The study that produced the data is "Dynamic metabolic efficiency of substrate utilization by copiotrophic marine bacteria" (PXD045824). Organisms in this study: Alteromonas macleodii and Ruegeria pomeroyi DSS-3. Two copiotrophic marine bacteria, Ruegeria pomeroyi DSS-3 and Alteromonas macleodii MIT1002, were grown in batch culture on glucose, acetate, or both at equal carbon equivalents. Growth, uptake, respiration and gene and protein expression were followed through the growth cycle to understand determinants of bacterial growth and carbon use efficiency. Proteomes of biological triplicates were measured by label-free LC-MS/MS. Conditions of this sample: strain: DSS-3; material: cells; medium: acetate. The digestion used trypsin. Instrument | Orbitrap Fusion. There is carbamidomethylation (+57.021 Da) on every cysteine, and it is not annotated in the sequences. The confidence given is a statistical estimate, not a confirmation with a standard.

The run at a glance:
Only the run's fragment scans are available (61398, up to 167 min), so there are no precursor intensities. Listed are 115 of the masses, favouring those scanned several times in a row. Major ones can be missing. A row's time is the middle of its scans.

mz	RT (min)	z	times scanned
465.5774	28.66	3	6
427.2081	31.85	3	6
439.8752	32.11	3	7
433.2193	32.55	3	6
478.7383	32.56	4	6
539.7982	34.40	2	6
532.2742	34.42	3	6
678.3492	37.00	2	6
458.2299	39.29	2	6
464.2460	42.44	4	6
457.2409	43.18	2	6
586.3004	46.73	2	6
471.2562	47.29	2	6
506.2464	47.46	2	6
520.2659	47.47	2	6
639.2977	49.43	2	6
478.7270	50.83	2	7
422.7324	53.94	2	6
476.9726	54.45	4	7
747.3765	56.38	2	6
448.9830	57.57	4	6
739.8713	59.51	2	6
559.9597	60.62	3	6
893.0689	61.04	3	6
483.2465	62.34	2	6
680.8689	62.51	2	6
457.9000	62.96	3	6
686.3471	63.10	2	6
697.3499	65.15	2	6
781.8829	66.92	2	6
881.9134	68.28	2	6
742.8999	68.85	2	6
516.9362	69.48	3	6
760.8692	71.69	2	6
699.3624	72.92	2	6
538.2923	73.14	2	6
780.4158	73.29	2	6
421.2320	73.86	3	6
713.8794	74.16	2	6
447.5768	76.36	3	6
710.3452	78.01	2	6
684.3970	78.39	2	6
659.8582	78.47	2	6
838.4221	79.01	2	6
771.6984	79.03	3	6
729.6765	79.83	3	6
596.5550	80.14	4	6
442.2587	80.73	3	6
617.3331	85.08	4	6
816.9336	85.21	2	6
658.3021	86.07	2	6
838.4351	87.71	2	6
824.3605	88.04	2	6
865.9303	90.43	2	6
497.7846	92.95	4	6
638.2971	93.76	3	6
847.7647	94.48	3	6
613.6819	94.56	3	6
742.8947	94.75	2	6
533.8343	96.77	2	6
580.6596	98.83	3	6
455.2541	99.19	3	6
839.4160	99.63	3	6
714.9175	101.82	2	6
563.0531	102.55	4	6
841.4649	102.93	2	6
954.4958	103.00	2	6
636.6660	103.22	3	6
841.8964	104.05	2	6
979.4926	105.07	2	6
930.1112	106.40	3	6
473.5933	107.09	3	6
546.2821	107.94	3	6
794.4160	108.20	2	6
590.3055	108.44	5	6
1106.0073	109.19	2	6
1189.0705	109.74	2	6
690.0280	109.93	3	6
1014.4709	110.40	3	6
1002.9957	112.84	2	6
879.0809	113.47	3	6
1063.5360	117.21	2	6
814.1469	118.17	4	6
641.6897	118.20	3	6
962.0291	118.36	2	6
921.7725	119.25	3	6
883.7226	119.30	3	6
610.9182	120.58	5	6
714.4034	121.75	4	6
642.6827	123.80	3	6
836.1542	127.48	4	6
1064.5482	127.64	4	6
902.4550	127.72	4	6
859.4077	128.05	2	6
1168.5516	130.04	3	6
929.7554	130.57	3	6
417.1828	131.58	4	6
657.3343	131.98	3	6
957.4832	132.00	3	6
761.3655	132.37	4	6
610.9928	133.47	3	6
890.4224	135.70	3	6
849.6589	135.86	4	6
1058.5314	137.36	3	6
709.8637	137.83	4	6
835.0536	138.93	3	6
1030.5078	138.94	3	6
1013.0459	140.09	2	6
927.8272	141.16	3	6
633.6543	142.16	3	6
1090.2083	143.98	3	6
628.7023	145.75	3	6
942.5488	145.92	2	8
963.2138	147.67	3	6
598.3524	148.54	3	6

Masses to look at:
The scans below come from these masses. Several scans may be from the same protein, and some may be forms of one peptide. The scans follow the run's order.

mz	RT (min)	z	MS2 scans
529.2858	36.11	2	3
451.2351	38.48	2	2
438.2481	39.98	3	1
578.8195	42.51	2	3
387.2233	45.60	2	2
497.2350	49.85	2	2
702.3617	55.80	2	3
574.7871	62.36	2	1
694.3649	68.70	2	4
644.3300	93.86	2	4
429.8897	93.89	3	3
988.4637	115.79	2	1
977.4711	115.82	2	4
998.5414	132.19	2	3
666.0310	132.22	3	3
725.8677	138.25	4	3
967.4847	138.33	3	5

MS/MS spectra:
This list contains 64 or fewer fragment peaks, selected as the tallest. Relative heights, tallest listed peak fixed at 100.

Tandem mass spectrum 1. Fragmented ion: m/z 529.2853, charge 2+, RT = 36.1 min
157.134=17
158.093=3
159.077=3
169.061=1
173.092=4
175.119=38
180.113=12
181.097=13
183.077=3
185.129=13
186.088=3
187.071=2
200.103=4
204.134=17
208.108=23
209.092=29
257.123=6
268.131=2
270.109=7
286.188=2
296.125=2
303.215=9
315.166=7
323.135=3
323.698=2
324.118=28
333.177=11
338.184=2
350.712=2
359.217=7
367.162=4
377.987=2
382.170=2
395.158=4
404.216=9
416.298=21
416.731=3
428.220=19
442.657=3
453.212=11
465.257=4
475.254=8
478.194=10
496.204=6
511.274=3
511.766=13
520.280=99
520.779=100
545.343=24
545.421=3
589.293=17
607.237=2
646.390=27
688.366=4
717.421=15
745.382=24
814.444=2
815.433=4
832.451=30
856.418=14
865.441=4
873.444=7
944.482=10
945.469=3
Match: QPDATELKR
Certainty: 99%
Interpreted peaks: 520.779 precursor-NH3++; 520.280 precursor-H2O++; 175.119 y1+; 832.451 y7+; 209.092 b2-NH3+; 324.118 b3-NH3+; 646.390 y5+; 545.343 y4+; 208.108 b2-H2O+; 416.298 y3+; 717.421 y6+; 303.215 y2+; 359.217 y6++; 496.204 b5-NH3+; 395.158 b4-NH3+; 815.433 y7-NH3+; 465.257 y8++; 865.441 b8-H2O+; 173.092 AT internal; 323.135 b3-H2O+; 158.093 y1-NH3+; 159.077 DA-CO internal; 416.731 y7++; 323.698 y5++; 814.444 y7-H2O+; 187.071 DA internal; 286.188 y2-NH3+

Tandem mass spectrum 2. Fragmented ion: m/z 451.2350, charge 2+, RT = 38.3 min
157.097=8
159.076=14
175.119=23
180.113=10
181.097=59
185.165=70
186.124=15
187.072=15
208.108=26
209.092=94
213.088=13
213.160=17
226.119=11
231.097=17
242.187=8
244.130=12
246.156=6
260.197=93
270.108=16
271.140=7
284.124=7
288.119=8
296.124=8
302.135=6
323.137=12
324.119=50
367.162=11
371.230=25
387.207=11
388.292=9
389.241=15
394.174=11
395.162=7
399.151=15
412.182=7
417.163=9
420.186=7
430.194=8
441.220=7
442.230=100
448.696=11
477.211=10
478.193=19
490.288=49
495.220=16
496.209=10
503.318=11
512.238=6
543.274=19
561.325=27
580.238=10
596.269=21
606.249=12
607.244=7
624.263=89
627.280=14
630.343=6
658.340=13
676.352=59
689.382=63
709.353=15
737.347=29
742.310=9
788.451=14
Compared with scan 1, the neutral mass is about 156.10 Da lighter. Shifted by that mass: that scan's y3+ to 260.197 (y2+ here), y4+ to 389.241 (y3+ here), y5+ to 490.288 (y4+ here), y6+ to 561.325 (y5+ here), y7+ to 676.352 (y6+ here).
Match: QPDATELK
Certainty: 99%
Interpreted peaks: 442.230 precursor-H2O++; 209.092 b2-NH3+; 260.197 y2+; 624.263 b6-H2O+; 676.352 y6+; 324.119 b3-NH3+; 490.288 y4+; 737.347 b7-H2O+; 561.325 y5+; 208.108 b2-H2O+; 371.230 y3-H2O+; 231.097 TE internal; 270.108 DAT-H2O internal; 495.220 b5-H2O+; 187.072 DA internal; 389.241 y3+; 159.076 DA-CO internal; 213.088 PD internal; 658.340 y6-H2O+; 323.137 b3-H2O+; 394.174 b4-H2O+; 226.119 b2+; 387.207 y7++; 496.209 b5-NH3+; 417.163 DATE internal; 242.187 y2-H2O+; 288.119 DAT internal; 284.124 PDA internal; 412.182 b4+; 302.135 ATE internal

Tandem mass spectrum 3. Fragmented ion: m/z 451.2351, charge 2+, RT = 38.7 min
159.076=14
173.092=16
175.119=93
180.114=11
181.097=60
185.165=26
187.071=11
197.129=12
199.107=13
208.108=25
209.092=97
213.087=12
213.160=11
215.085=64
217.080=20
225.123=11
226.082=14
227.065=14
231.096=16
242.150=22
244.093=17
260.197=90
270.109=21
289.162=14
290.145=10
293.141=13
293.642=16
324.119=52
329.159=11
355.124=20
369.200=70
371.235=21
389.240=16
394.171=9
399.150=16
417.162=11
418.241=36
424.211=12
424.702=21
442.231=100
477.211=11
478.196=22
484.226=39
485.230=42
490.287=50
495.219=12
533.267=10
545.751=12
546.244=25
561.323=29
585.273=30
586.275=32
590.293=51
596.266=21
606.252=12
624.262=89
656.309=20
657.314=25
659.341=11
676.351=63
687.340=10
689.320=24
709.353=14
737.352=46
The same precursor as scan 2 and at about the same time. The peaks in common include that scan's y2+, y3+, y4+, y5+ and y6+.
Match: QPDATELK
Certainty: 99%
Interpreted peaks: 442.231 precursor-H2O++; 209.092 b2-NH3+; 260.197 y2+; 624.262 b6-H2O+; 676.351 y6+; 324.119 b3-NH3+; 490.287 y4+; 737.352 b7-H2O+; 561.323 y5+; 208.108 b2-H2O+; 389.240 y3+; 495.219 b5-H2O+; 417.162 DATE internal; 394.171 b4-H2O+

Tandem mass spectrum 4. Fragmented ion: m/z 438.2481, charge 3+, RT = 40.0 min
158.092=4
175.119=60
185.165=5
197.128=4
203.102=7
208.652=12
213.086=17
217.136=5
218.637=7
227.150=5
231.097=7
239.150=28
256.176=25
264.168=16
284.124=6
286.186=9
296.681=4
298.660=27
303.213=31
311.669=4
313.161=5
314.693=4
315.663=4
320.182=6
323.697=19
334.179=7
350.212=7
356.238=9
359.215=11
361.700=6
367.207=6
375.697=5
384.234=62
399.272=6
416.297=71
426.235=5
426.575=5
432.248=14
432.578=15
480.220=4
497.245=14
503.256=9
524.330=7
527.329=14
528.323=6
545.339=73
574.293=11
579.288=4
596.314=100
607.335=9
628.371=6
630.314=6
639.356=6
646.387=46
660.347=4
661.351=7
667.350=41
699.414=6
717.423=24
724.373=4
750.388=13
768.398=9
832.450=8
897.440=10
Relative to scan 1, this peptide measures about 255.17 Da heavier. Recurring here: scan 1's y2+, y3+, y4+, y5+, y5++, y6+, y6++ and y7+.
Match: VRQPDATELKR
Certainty: 99%
Interpreted peaks: 596.314 b5+; 545.339 y4+; 416.297 y3+; 384.234 b3+; 175.119 y1+; 646.387 y5+; 667.350 b6+; 303.213 y2+; 239.150 b2-NH3+; 298.660 b5++; 256.176 b2+; 717.423 y6+; 323.697 y5++; 213.086 PD internal; 264.168 y4-H2O++; 432.578 precursor-H2O+++ isotope; 432.248 precursor-H2O+++; 497.245 RQPD internal; 527.329 y4-H2O+; 750.388 b7-H2O+; 208.652 y3++; 359.215 y6++; 897.440 b8+; 286.186 y2-NH3+; 356.238 a3+; 768.398 b7+; 607.335 y10++; 832.450 y7+; 203.102 TE-CO internal; 231.097 TE internal; 334.179 b6++; 350.212 y6-H2O++; 367.207 b3-NH3+; 628.371 y5-H2O+; 639.356 a6+; 399.272 y3-NH3+; 284.124 PDA internal; 699.414 y6-H2O+; 375.697 b7-H2O++; 158.092 y1-NH3+; 314.693 y5-H2O++; 579.288 b5-NH3+

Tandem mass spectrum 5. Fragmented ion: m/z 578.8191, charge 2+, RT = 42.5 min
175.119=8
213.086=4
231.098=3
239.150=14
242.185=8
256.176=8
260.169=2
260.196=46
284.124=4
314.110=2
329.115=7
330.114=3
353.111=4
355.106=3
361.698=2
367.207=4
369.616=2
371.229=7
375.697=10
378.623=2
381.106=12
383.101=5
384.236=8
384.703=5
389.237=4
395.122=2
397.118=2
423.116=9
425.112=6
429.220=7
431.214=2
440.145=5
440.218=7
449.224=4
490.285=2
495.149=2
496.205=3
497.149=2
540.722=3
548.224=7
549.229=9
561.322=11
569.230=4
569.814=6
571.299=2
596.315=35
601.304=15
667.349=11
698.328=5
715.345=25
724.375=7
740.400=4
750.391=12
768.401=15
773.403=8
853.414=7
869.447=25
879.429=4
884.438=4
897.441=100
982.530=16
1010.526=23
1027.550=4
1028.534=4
Compared with scan 4, this peptide measures about 156.10 Da lighter. Shared peaks include that scan's b2+, b3+, b5+, b6+, b7+ and b8+. Shifted by that mass: that scan's y3+ to 260.196 (y2+ here), y4+ to 389.237 (y3+ here), y5+ to 490.285 (y4+ here), y6+ to 561.322 (y5+ here).
Match: VRQPDATELK
Certainty: 99%
Interpreted peaks: 897.441 b8+; 260.196 y2+; 596.315 b5+; 869.447 a8+; 1010.526 b9+; 982.530 a9+; 768.401 b7+; 239.150 b2-NH3+; 750.391 b7-H2O+; 667.349 b6+; 561.322 y5+; 375.697 b7-H2O++; 384.236 b3+; 242.185 y2-H2O+; 256.176 b2+; 773.403 y7+; 440.218 b8-H2O++; 371.229 y3-H2O+; 569.814 precursor-H2O++; 384.703 b7++; 449.224 b8++; 740.400 a7+; 879.429 b8-H2O+; 389.237 y3+; 884.438 y8-NH3+; 367.207 b3-NH3+; 284.124 PDA internal; 213.086 PD internal; 231.098 TE internal; 490.285 y4+

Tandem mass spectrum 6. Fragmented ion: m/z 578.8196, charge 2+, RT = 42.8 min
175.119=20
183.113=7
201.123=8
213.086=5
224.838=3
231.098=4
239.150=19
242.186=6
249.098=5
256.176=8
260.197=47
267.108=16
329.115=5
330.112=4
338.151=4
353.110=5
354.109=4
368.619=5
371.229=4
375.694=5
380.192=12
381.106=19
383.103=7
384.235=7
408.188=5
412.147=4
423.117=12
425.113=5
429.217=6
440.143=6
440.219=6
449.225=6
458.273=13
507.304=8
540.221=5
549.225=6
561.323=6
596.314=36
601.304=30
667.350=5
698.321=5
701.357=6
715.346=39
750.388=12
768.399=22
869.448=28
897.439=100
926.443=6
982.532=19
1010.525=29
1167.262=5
Same precursor as scan 5 and at about the same time. Shared peaks include that scan's b5+, b6+, b7+, b8+, b8++, b9+, y2+ and y5+.
Match: VRQPDATELK
Certainty: 99%
Interpreted peaks: 897.439 b8+; 260.197 y2+; 596.314 b5+; 1010.525 b9+; 869.448 a8+; 768.399 b7+; 982.532 a9+; 239.150 b2-NH3+; 750.388 b7-H2O+; 256.176 b2+; 384.235 b3+; 449.225 b8++; 242.186 y2-H2O+; 440.219 b8-H2O++; 561.323 y5+; 667.350 b6+; 375.694 b7-H2O++; 213.086 PD internal; 371.229 y3-H2O+; 231.098 TE internal

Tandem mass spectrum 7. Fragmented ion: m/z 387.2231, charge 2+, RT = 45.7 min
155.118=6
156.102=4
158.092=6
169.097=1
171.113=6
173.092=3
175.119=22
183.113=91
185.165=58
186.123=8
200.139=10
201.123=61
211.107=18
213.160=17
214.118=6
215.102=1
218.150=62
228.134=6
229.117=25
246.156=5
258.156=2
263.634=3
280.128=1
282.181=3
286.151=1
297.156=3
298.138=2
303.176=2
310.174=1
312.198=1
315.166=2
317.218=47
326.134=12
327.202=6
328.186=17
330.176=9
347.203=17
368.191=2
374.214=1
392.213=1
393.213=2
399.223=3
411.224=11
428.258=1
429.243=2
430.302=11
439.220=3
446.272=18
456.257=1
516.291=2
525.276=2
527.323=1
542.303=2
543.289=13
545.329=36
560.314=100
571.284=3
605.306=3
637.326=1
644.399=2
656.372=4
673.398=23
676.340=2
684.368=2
Match: EVDIVAK
Certainty: 99%
Interpreted peaks: 218.150 y2+; 201.123 a2+; 317.218 y3+; 545.329 y5+; 229.117 b2+; 211.107 b2-H2O+; 328.186 VDI internal; 326.134 b3-H2O+; 430.302 y4+; 200.139 y2-H2O+; 439.220 b4-H2O+; 399.223 DIVA internal; 644.399 y6+; 527.323 y5-H2O+
Probable co-eluting peptide: VLNVTAR, 2+, precursor 386.74. Ions: 175.119 y1+; 213.160 b2+; 246.156 y2+; 327.202 b3+; 347.203 y3+; 446.272 y4+; 560.314 y5+; 673.398 y6+

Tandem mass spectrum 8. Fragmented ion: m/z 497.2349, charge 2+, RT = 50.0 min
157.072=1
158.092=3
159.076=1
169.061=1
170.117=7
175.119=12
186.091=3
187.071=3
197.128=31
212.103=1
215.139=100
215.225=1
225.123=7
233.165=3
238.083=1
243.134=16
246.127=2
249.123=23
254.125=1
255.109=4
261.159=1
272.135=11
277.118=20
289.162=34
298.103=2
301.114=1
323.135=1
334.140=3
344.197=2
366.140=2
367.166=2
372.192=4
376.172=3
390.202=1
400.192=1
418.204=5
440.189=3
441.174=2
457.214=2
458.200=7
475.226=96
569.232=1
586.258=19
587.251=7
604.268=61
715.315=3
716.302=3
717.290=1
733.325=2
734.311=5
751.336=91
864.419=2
Match: EIFEGENR
Certainty: 99%
Interpreted peaks: 215.139 a2+; 475.226 y4+; 751.336 y6+; 604.268 y5+; 289.162 y2+; 249.123 FE-CO internal; 277.118 FE internal; 586.258 y5-H2O+; 243.134 b2+; 175.119 y1+; 272.135 y2-NH3+; 458.200 y4-NH3+; 225.123 b2-H2O+; 734.311 y6-NH3+; 418.204 y3+; 372.192 b3-H2O+; 334.140 FEG internal; 158.092 y1-NH3+; 187.071 EG internal; 376.172 y6++; 233.165 IF-CO internal; 457.214 y4-H2O+; 367.166 y6-H2O++; 864.419 y7+; 733.325 y6-H2O+; 169.061 EG-H2O internal; 390.202 b3+; 159.076 EG-CO internal; 261.159 IF internal; 301.114 GEN internal; 400.192 y3-H2O+

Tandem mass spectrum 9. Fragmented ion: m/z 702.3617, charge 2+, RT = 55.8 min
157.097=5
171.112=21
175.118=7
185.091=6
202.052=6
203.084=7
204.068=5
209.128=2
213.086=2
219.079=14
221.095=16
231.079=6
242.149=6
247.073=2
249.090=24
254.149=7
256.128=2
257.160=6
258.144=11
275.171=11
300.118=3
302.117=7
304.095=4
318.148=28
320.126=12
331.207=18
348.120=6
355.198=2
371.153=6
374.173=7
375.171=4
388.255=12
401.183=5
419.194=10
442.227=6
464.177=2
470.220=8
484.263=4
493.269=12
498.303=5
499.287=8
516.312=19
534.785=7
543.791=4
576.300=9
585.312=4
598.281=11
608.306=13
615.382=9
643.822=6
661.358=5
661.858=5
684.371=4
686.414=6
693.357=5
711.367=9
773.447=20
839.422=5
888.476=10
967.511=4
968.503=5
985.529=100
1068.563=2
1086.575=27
Match: VAM(ox)TPDSAVQLQK
Certainty: 99%
Interpreted peaks: 985.529 y9+; 318.148 b3+; 1086.575 y10+; 249.090 M(ox)T internal; 171.112 b2+; 773.447 y7+; 516.312 y4+; 221.095 M(ox)T-CO internal; 219.079 AM(ox) internal; 608.306 y11-H2O++; 388.255 y3+; 493.269 y9++; 320.126 AM(ox)T internal; 598.281 PDSAVQ internal; 275.171 y2+; 258.144 y2-NH3+; 888.476 y8+; 419.194 b4+; 615.382 y5+; 499.287 y4-NH3+; 470.220 PDSAV internal; 302.117 AM(ox)T-H2O internal; 254.149 b3-CH4SO+; 534.785 y10-H2O++; 185.091 PD-CO internal; 242.149 QL internal; 231.079 M(ox)T-H2O internal; 643.822 y12-H2O++; 686.414 y6+; 371.153 PDSA internal; 257.160 y2-H2O+; 968.503 y9-NH3+; 401.183 b4-H2O+; 693.357 precursor-H2O++; 498.303 y4-H2O+; 967.511 y9-H2O+; 484.263 y9-H2O++; 543.791 y10++; 300.118 PDS internal; 355.198 b4-CH4SO+; 213.086 PD internal; 1068.563 y10-H2O+

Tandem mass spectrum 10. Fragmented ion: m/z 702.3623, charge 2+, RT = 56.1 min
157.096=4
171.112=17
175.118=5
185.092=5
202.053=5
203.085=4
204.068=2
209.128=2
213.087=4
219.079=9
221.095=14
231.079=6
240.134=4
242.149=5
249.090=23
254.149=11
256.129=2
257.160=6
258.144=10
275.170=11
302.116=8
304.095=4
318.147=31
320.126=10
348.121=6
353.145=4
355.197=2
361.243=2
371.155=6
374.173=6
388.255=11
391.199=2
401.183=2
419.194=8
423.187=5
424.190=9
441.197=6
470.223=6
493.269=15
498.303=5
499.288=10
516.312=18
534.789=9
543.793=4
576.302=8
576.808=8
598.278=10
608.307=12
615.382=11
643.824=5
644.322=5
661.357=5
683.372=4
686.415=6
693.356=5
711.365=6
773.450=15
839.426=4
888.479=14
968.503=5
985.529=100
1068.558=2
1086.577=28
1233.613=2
The same precursor as scan 9 and at about the same time. The peaks in common include scan 9's y5+, y6+, y7+, y8+, y9+, y9++, y10+ and y10++.
Match: VAM(ox)TPDSAVQLQK
Certainty: 99%
Interpreted peaks: 985.529 y9+; 318.147 b3+; 1086.577 y10+; 249.090 M(ox)T internal; 516.312 y4+; 171.112 b2+; 773.450 y7+; 493.269 y9++; 221.095 M(ox)T-CO internal; 888.479 y8+; 608.307 y11-H2O++; 388.255 y3+; 615.382 y5+; 254.149 b3-CH4SO+; 275.170 y2+; 258.144 y2-NH3+; 598.278 PDSAVQ internal; 320.126 AM(ox)T internal; 499.288 y4-NH3+; 534.789 y10-H2O++; 219.079 AM(ox) internal; 302.116 AM(ox)T-H2O internal; 419.194 b4+; 371.155 PDSA internal; 231.079 M(ox)T-H2O internal; 686.415 y6+; 257.160 y2-H2O+; 470.223 PDSAV internal; 242.149 QL internal; 498.303 y4-H2O+; 185.092 PD-CO internal; 968.503 y9-NH3+; 644.322 y12-NH3++; 693.356 precursor-H2O++; 643.824 y12-H2O++; 543.793 y10++; 213.087 PD internal; 355.197 b4-CH4SO+; 1233.613 y11+; 391.199 a4+; 1068.558 y10-H2O+; 401.183 b4-H2O+

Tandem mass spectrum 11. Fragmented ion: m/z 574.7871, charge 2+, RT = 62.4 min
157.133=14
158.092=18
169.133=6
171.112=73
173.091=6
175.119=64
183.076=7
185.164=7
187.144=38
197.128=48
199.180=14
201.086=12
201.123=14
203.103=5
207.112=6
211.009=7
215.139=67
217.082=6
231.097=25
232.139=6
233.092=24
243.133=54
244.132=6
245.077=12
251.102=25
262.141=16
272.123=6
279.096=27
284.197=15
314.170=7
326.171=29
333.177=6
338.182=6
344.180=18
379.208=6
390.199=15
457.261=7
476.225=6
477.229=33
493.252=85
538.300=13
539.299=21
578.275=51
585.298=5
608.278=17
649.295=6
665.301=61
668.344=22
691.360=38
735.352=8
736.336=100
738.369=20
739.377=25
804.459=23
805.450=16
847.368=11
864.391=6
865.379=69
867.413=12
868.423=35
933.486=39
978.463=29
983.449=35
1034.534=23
Match: AVIEAGN(deam)NFGR
Certainty: 99%
Interpreted peaks: 736.336 y7+; 493.252 y4+; 171.112 b2+; 865.379 y8+; 175.119 y1+; 665.301 y6+; 978.463 y9+; 158.092 y1-NH3+; 608.278 y5+; 284.197 b3+; 847.368 y8-H2O+; 314.170 IEA internal; 379.208 y3+; 476.225 y4-NH3+; 232.139 y2+

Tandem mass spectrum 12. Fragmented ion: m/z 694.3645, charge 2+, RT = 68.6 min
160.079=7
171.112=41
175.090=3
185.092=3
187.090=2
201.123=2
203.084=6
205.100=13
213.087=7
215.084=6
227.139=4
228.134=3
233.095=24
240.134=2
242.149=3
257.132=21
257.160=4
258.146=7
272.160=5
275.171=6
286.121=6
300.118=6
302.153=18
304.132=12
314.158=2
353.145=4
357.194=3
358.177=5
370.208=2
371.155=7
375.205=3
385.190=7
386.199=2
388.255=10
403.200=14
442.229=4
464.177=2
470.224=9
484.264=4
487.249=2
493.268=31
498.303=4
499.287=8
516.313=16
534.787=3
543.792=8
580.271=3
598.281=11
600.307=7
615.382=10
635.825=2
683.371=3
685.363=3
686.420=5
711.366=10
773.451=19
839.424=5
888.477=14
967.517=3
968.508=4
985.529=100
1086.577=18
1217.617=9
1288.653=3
Against scan 9, the neutral mass is about 15.99 Da lighter. Recurring here: scan 9's y5+, y6+, y7+, y8+, y9+, y9++, y10+ and y10++. Shifted by that mass: that scan's b3+ to 302.153, b4+ to 403.200.
Match: VAMTPDSAVQLQK
Certainty: 99%
Interpreted peaks: 985.529 y9+; 171.112 b2+; 493.268 y9++; 233.095 MT internal; 773.451 y7+; 302.153 b3+; 1086.577 y10+; 516.313 y4+; 888.477 y8+; 403.200 b4+; 205.100 MT-CO internal; 304.132 AMT internal; 598.281 PDSAVQ internal; 615.382 y5+; 388.255 y3+; 1217.617 y11+; 470.224 PDSAV internal; 543.792 y10++; 499.287 y4-NH3+; 213.087 PD internal; 371.155 PDSA internal; 385.190 b4-H2O+; 258.146 y2-NH3+; 600.307 y11-H2O++; 203.084 AM internal; 215.084 MT-H2O internal; 275.171 y2+; 286.121 AMT-H2O internal; 300.118 PDS internal; 686.420 y6+; 498.303 y4-H2O+; 257.160 y2-H2O+; 968.508 y9-NH3+; 484.264 y9-H2O++; 242.149 QL internal; 534.787 y10-H2O++; 175.090 AM-CO internal; 228.134 VQ internal; 185.092 PD-CO internal; 685.363 precursor-H2O++; 375.205 a4+; 967.517 y9-H2O+; 1288.653 y12+; 370.208 QLQ internal; 635.825 y12-H2O++

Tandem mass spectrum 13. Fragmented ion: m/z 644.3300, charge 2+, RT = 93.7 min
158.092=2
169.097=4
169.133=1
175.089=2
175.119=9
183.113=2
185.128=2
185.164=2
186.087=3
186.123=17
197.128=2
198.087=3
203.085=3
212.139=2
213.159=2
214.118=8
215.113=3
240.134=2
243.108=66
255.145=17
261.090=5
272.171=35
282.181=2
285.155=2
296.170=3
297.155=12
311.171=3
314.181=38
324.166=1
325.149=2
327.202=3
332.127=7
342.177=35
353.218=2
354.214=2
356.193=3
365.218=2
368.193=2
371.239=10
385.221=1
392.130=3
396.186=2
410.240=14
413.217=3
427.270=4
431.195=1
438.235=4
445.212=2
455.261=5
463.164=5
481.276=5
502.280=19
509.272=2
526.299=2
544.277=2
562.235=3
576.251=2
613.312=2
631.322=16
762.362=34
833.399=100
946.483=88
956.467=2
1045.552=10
Match: GANVIAMEMVPR
Certainty: 99%
Interpreted peaks: 833.399 y7+; 946.483 y8+; 243.108 b3+; 314.181 a4+; 272.171 y2+; 342.177 b4+; 762.362 y6+; 502.280 y4+; 255.145 y2-NH3+; 186.123 NV-CO internal; 631.322 y5+; 371.239 y3+; 1045.552 y9+; 175.119 y1+; 214.118 NV internal; 332.127 AME internal; 261.090 ME internal; 455.261 b5+; 463.164 AMEM internal; 438.235 b5-NH3+; 392.130 MEM internal; 186.087 AN internal; 203.085 AM internal; 327.202 NVI internal; 215.113 a3+; 526.299 b6+; 354.214 y3-NH3+; 197.128 VP internal; 445.212 IAME internal; 325.149 b4-NH3+; 185.164 VI-CO internal; 213.159 VI internal; 613.312 y5-H2O+; 509.272 b6-NH3+; 285.155 ANV internal; 175.089 AM-CO internal; 185.128 IA internal; 158.092 y1-NH3+; 169.133 VP-CO internal; 324.166 b4-H2O+

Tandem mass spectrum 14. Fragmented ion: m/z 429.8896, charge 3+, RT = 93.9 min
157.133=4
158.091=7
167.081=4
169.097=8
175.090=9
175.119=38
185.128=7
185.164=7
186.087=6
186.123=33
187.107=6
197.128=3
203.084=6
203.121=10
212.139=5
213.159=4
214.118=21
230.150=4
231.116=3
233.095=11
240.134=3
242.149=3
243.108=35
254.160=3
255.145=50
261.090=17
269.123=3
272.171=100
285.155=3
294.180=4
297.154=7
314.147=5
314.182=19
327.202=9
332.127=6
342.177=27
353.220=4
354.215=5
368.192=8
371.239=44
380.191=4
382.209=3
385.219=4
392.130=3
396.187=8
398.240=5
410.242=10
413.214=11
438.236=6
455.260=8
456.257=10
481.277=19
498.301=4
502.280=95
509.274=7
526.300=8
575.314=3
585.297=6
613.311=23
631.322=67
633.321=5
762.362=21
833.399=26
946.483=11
The same neutral mass as scan 13, in a different charge state and at about the same time. Shared peaks include scan 13's y1+, y2+, y3+, y4+, y5+, y6+, y7+ and y8+.
Match: GANVIAMEMVPR
Certainty: 99%
Interpreted peaks: 272.171 y2+; 502.280 y4+; 631.322 y5+; 255.145 y2-NH3+; 371.239 y3+; 175.119 y1+; 243.108 b3+; 186.123 y3++; 342.177 b4+; 833.399 y7+; 613.311 y5-H2O+; 214.118 NV internal; 762.362 y6+; 314.182 a4+; 261.090 ME internal; 233.095 ME-CO internal; 946.483 y8+; 203.121 MV-CO internal; 175.090 AM-CO internal; 327.202 NVI internal; 526.300 b6+; 455.260 b5+; 509.274 b6-NH3+; 185.128 IA internal; 185.164 VI-CO internal; 158.091 y1-NH3+; 438.236 b5-NH3+; 203.084 AM internal; 332.127 AME internal; 186.087 AN internal; 398.240 ANVI internal; 354.215 y3-NH3+; 157.133 IA-CO internal; 213.159 VI internal; 498.301 a6+; 197.128 VP internal; 231.116 MV internal; 285.155 ANV internal; 254.160 y2-H2O+; 392.130 MEM internal

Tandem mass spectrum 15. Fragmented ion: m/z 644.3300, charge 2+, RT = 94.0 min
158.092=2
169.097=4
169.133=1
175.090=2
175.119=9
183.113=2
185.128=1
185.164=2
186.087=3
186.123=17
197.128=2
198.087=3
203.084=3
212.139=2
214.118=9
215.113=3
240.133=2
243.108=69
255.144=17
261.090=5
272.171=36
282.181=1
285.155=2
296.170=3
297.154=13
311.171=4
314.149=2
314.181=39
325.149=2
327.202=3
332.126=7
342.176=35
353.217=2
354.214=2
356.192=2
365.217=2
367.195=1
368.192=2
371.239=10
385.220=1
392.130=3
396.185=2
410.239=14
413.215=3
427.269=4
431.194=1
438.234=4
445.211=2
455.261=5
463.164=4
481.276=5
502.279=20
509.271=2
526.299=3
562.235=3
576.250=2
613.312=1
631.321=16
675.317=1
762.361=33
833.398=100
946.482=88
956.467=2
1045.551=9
Same precursor as scan 13 and at about the same time. Recurring here: scan 13's y2+, y3+, y4+, y5+, y6+, y7+, y8+ and y9+.
Match: GANVIAMEMVPR
Certainty: 99%
Interpreted peaks: 833.398 y7+; 946.482 y8+; 243.108 b3+; 314.181 a4+; 272.171 y2+; 342.176 b4+; 762.361 y6+; 502.279 y4+; 255.144 y2-NH3+; 186.123 NV-CO internal; 631.321 y5+; 371.239 y3+; 1045.551 y9+; 214.118 NV internal; 175.119 y1+; 332.126 AME internal; 261.090 ME internal; 455.261 b5+; 463.164 AMEM internal; 438.234 b5-NH3+; 392.130 MEM internal; 186.087 AN internal; 203.084 AM internal; 215.113 a3+; 327.202 NVI internal; 526.299 b6+; 197.128 VP internal; 354.214 y3-NH3+; 445.211 IAME internal; 175.090 AM-CO internal; 509.271 b6-NH3+; 285.155 ANV internal; 325.149 b4-NH3+; 158.092 y1-NH3+; 169.133 VP-CO internal; 613.312 y5-H2O+; 185.128 IA internal

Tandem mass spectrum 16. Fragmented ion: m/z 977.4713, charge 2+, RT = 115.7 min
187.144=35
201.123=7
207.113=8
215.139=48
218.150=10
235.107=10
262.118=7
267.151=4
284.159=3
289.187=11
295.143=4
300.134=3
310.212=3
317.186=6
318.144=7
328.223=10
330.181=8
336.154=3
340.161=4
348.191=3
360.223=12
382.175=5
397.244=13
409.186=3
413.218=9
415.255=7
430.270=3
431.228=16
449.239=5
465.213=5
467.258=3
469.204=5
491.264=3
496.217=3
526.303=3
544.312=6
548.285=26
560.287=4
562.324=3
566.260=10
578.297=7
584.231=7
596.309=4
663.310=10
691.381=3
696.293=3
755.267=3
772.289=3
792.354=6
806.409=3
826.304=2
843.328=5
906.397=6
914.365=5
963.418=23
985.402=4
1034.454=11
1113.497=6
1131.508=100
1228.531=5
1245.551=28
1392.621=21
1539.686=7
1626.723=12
Match: TLISFFNPAGNEDGMAAAK
Certainty: 99%
Interpreted peaks: 1131.508 y12+; 215.139 b2+; 187.144 a2+; 1245.551 y13+; 548.285 y6+; 963.418 y10+; 1392.621 y14+; 397.244 b4-H2O+; 1626.723 y16+; 360.223 y4+; 289.187 y3+; 1034.454 y11+; 235.107 SF internal; 663.310 y7+; 328.223 b3+; 566.260 y12++; 218.150 y2+; 207.113 SF-CO internal; 330.181 ISF-H2O internal; 584.231 PAGNED internal; 201.123 y2-NH3+; 415.255 b4+; 1539.686 y15+; 262.118 FN internal; 544.312 b5-H2O+; 906.397 y9+; 792.354 y8+; 1113.497 y12-H2O+; 382.175 SFF internal; 469.204 PAGNE internal; 1228.531 y13-NH3+; 340.161 NPAG internal; 267.151 FF-CO internal; 295.143 FF internal; 691.381 b6-H2O+; 496.217 SFFN internal; 409.186 FFN internal; 491.264 y5+; 562.324 b5+; 348.191 ISF internal; 806.409 b7-NH3+; 310.212 b3-H2O+

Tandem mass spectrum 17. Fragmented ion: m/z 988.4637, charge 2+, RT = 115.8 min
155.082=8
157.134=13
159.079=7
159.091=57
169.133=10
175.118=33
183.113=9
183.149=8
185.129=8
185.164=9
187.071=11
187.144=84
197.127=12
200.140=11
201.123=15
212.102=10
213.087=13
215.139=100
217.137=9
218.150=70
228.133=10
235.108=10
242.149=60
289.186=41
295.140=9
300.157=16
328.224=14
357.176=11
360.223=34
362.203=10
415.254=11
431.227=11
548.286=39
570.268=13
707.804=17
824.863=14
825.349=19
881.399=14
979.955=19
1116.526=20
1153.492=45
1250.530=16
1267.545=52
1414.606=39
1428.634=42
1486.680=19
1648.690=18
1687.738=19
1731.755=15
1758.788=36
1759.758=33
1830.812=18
Relative to scan 16, this peptide measures about 21.98 Da heavier. Recurring here: that scan's b2+, b3+, b4+, y2+, y3+, y4+ and y6+. Shifted by that mass: scan 16's y12+ to 1153.492, y13+ to 1267.545, y14+ to 1414.606, y16+ to 1648.690.
Match: TLISFFNPAGNEDGMAAAK, carrying a sodium ion in place of a proton (+21.982 Da) at an undetermined site
Certainty: 90%
Interpreted peaks: 215.139 b2+; 187.144 a2+; 218.150 y2+; 1267.545 y13+; 1153.492 y12+; 1428.634 b13+; 289.186 y3+; 548.286 y6+; 1414.606 y14+; 1758.788 b17+; 360.223 y4+; 1687.738 b16+; 979.955 precursor-NH3++; 1648.690 y16+; 707.804 y14++; 201.123 y2-NH3+; 824.863 y16++; 328.224 b3+; 881.399 y17++; 197.127 b2-H2O+; 200.140 y2-H2O+; 415.254 b4+; 212.102 NP internal; 235.108 SF internal

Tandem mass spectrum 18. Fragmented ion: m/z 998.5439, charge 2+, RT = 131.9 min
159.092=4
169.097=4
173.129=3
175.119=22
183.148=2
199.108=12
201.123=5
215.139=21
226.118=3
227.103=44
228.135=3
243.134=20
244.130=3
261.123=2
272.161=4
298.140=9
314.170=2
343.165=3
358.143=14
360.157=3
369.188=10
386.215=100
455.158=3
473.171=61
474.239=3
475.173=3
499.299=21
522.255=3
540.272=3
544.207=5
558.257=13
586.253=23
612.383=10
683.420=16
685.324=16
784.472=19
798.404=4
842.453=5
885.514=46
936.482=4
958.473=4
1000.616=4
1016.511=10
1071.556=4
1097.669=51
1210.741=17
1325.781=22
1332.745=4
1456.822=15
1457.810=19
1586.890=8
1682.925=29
Match: ELAPEMDIVITTALIPNR
Certainty: 99%
Interpreted peaks: 386.215 y3+; 473.171 PEMD internal; 1097.669 y10+; 885.514 y8+; 227.103 PE internal; 1682.925 y15+; 586.253 PEMDI internal; 1325.781 y12+; 175.119 y1+; 215.139 a2+; 499.299 y4+; 243.134 b2+; 784.472 y7+; 683.420 y6+; 685.324 PEMDIV internal; 1456.822 y13+; 358.143 PEM internal; 199.108 PE-CO internal; 369.188 y3-NH3+; 612.383 y5+; 298.140 APE internal; 169.097 AP internal; 360.157 MDI internal; 522.255 b5-H2O+; 540.272 b5+; 314.170 b3+

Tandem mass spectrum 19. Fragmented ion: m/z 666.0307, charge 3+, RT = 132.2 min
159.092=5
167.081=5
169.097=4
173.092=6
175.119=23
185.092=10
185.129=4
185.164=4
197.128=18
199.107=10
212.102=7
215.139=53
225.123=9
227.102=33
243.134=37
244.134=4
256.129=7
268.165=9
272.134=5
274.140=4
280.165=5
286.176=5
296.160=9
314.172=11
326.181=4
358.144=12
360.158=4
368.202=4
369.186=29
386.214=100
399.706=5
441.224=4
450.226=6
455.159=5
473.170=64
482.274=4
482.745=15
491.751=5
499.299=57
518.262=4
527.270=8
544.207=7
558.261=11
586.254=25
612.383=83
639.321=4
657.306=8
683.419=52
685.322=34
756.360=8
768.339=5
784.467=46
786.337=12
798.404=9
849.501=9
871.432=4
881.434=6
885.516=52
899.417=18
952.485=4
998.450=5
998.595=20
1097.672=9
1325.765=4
The same neutral mass as scan 18, in a different charge state and at about the same time. Shared peaks include that scan's y1+, y3+, y4+, y5+, y6+, y7+, y8+ and y10+.
Match: ELAPEMDIVITTALIPNR
Certainty: 99%
Interpreted peaks: 386.214 y3+; 612.383 y5+; 473.170 PEMD internal; 499.299 y4+; 215.139 a2+; 885.516 y8+; 683.419 y6+; 784.467 y7+; 243.134 b2+; 685.322 PEMDIV internal; 227.102 PE internal; 369.186 y3-NH3+; 586.254 PEMDI internal; 175.119 y1+; 998.595 y9+; 899.417 b8+; 786.337 b7+; 358.144 PEM internal; 314.172 b3+; 199.107 PE-CO internal; 1097.672 y10+; 225.123 b2-H2O+; 296.160 b3-H2O+; 212.102 PN internal; 256.129 TTA-H2O internal; 173.092 TA internal; 286.176 a3+; 272.134 y2-NH3+; 368.202 y3-H2O+; 482.274 y4-NH3+; 169.097 AP internal; 185.129 LA internal; 274.140 TTA internal; 360.158 MDI internal

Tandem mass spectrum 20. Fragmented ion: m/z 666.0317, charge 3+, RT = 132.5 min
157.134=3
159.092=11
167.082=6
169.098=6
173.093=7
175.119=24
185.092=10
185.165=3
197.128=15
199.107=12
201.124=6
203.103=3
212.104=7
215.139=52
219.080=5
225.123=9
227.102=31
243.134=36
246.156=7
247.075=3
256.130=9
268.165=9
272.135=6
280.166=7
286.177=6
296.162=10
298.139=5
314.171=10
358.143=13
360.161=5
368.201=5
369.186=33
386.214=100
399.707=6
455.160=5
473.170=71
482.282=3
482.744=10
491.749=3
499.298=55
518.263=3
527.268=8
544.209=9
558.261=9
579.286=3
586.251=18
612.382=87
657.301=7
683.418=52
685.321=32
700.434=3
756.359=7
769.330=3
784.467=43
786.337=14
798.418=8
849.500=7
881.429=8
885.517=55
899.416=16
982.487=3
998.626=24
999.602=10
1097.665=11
The same neutral mass as scan 18, at another charge. The peaks in common include scan 18's y1+, y3+, y4+, y5+, y6+, y7+, y8+ and y10+.
Match: ELAPEMDIVITTALIPNR
Certainty: 99%
Interpreted peaks: 386.214 y3+; 612.382 y5+; 473.170 PEMD internal; 499.298 y4+; 885.517 y8+; 215.139 a2+; 683.418 y6+; 784.467 y7+; 243.134 b2+; 369.186 y3-NH3+; 685.321 PEMDIV internal; 227.102 PE internal; 175.119 y1+; 586.251 PEMDI internal; 899.416 b8+; 786.337 b7+; 358.143 PEM internal; 199.107 PE-CO internal; 1097.665 y10+; 314.171 b3+; 185.092 TT-H2O internal; 296.162 b3-H2O+; 225.123 b2-H2O+; 212.104 PN internal; 173.093 TA internal; 272.135 y2-NH3+; 286.177 a3+; 169.098 AP internal; 298.139 APE internal; 360.161 MDI internal; 219.080 MD-CO internal; 368.201 y3-H2O+; 247.075 MD internal; 203.103 TT internal

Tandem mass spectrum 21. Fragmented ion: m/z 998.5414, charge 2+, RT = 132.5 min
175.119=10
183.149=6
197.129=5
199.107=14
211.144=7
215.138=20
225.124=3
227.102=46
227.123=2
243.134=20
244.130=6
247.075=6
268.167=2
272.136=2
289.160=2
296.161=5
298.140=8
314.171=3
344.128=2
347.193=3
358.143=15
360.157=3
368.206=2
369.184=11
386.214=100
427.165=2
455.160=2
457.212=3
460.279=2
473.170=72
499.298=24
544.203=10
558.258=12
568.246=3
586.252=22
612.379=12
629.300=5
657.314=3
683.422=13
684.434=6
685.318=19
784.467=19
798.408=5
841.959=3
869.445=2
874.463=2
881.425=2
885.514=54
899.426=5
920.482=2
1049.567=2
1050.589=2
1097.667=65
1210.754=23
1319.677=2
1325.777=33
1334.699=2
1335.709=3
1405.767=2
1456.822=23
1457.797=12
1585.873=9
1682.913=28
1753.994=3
Same neutral mass as scan 19, at another charge and at about the same time. The peaks in common include scan 19's y1+, y3+, y4+, y5+, y6+, y7+, y8+ and y10+.
Match: ELAPEMDIVITTALIPNR
Certainty: 99%
Interpreted peaks: 386.214 y3+; 473.170 PEMD internal; 1097.667 y10+; 885.514 y8+; 227.102 PE internal; 1325.777 y12+; 1682.913 y15+; 499.298 y4+; 1456.822 y13+; 1210.754 y11+; 586.252 PEMDI internal; 215.138 a2+; 243.134 b2+; 685.318 PEMDIV internal; 784.467 y7+; 358.143 PEM internal; 199.107 PE-CO internal; 683.422 y6+; 612.379 y5+; 369.184 y3-NH3+; 175.119 y1+; 1585.873 y14+; 298.140 APE internal; 211.144 IP internal; 183.149 IP-CO internal; 247.075 MD internal; 296.161 b3-H2O+; 314.171 b3+; 841.959 y15++; 225.124 b2-H2O+; 360.157 MDI internal; 289.160 y2+; 368.206 y3-H2O+; 272.136 y2-NH3+

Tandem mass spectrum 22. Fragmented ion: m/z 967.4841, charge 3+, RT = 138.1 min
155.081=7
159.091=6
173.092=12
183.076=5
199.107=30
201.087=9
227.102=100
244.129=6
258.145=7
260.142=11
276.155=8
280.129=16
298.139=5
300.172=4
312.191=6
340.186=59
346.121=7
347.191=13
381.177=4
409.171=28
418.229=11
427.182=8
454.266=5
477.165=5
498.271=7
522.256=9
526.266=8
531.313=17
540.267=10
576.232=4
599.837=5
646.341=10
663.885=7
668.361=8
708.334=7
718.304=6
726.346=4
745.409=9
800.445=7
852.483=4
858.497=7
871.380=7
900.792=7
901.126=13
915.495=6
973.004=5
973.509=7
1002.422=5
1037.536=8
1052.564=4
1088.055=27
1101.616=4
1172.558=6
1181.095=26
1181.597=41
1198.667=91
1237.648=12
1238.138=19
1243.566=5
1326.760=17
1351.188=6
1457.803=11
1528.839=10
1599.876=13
Match: EAPELWTEDMVAAMKPGSVIVDLAAEK
Certainty: 99%
Interpreted peaks: 227.102 PE internal; 1198.667 y12+; 340.186 PEL internal; 1181.597 y22++ isotope; 199.107 PE-CO internal; 409.171 b4-H2O+; 1088.055 y21++; 1181.095 y22++; 1326.760 y13+; 531.313 y5+; 280.129 b3-H2O+; 1599.876 y16+; 901.126 y25+++ isotope; 347.191 y3+; 173.092 a2+; 1237.648 y23++; 260.142 MK internal; 418.229 y4+; 1457.803 y14+; 646.341 y6+; 1528.839 y15+; 540.267 b5+; 522.256 b5-H2O+; 201.087 b2+; 745.409 y7+; 526.266 PELW internal; 1037.536 y20++; 427.182 b4+; 276.155 y2+; 708.334 b6-H2O+; 663.885 y13++; 858.497 y8+; 258.145 y2-H2O+; 155.081 PG internal; 900.792 y25+++; 973.509 y19++ isotope; 800.445 y16++; 159.091 imm. W; 915.495 y18++; 244.129 GSV internal; 298.139 b3+; 454.266 PGSVI internal; 599.837 y12++; 973.004 y19++; 477.165 TEDM internal; 183.076 b2-H2O+; 726.346 b6+; 1101.616 y11+; 300.172 LW internal

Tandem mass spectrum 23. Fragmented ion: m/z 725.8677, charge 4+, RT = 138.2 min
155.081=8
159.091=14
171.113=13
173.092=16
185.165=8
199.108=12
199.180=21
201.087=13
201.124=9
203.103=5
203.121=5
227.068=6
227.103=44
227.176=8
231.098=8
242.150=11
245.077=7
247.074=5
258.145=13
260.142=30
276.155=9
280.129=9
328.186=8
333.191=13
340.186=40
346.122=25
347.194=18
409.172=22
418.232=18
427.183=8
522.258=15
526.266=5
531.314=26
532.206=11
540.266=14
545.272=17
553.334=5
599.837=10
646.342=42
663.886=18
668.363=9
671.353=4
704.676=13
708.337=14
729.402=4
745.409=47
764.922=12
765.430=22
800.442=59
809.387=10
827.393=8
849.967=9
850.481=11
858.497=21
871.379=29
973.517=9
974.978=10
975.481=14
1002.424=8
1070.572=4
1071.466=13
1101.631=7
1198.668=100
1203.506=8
Same neutral mass as scan 22, at another charge and at about the same time. Shared peaks include that scan's y5+, y6+, y7+, y8+, y12+, y12++, y13++ and y16++.
Match: EAPELWTEDMVAAMKPGSVIVDLAAEK
Certainty: 99%
Interpreted peaks: 1198.668 y12+; 800.442 y16++; 745.409 y7+; 227.103 PE internal; 646.342 y6+; 340.186 PEL internal; 260.142 MK internal; 531.314 y5+; 346.122 TED internal; 409.172 b4-H2O+; 765.430 y15++ isotope; 858.497 y8+; 418.232 y4+; 663.886 y13++; 347.194 y3+; 173.092 a2+; 522.258 b5-H2O+; 708.337 b6-H2O+; 540.266 b5+; 159.091 imm. W; 171.113 VA internal; 1071.466 b9+; 258.145 y2-H2O+; 201.087 b2+; 199.108 PE-CO internal; 764.922 y15++; 242.150 VAA internal; 532.206 WTED internal; 809.387 b7-H2O+; 599.837 y12++; 276.155 y2+; 280.129 b3-H2O+; 155.081 PG internal; 827.393 b7+; 427.183 b4+; 231.098 TE internal; 328.186 IVD internal; 245.077 ED internal; 227.068 ED-H2O internal; 247.074 DM internal; 203.103 TE-CO internal; 526.266 PELW internal; 553.334 PGSVIV internal; 729.402 y14++

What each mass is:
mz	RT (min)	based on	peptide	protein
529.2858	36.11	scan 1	QPDATELKR	pntA
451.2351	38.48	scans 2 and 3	QPDATELK	pntA
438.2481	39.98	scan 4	VRQPDATELKR	pntA
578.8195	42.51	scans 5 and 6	VRQPDATELK	pntA
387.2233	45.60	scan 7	EVDIVAK	pntA
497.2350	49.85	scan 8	EIFEGENR	pntA
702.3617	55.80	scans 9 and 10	VAM(ox)TPDSAVQLQK	pntA
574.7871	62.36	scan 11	AVIEAGN(deam)NFGR	pntA
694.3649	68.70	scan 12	VAMTPDSAVQLQK	pntA
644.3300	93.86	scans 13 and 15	GANVIAMEMVPR	pntA
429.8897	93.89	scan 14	GANVIAMEMVPR	pntA
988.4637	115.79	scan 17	TLISFFNPAGNEDGMAAAK with a sodium ion in place of a proton (+21.982 Da) (unlocalised)	pntA
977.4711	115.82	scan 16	TLISFFNPAGNEDGMAAAK	pntA
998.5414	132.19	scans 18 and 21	ELAPEMDIVITTALIPNR	pntA
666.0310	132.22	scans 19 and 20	ELAPEMDIVITTALIPNR	pntA
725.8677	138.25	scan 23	EAPELWTEDMVAAMKPGSVIVDLAAEK	pntA
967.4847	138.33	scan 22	EAPELWTEDMVAAMKPGSVIVDLAAEK	pntA

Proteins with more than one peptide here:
- Scans 1, 2, 3, 4, 5, 6, 7, 8, 9, 10, 11, 12, 13, 14, 15, 16, 17, 18, 19, 20, 21, 22 and 23: 12 peptides of NAD(P) transhydrogenase subunit alpha (pntA, Q5LPM8). These scans cover residues 8-28, 67-84, 90-108, 111-122, 143-153 and 249-293 of its 523 residues.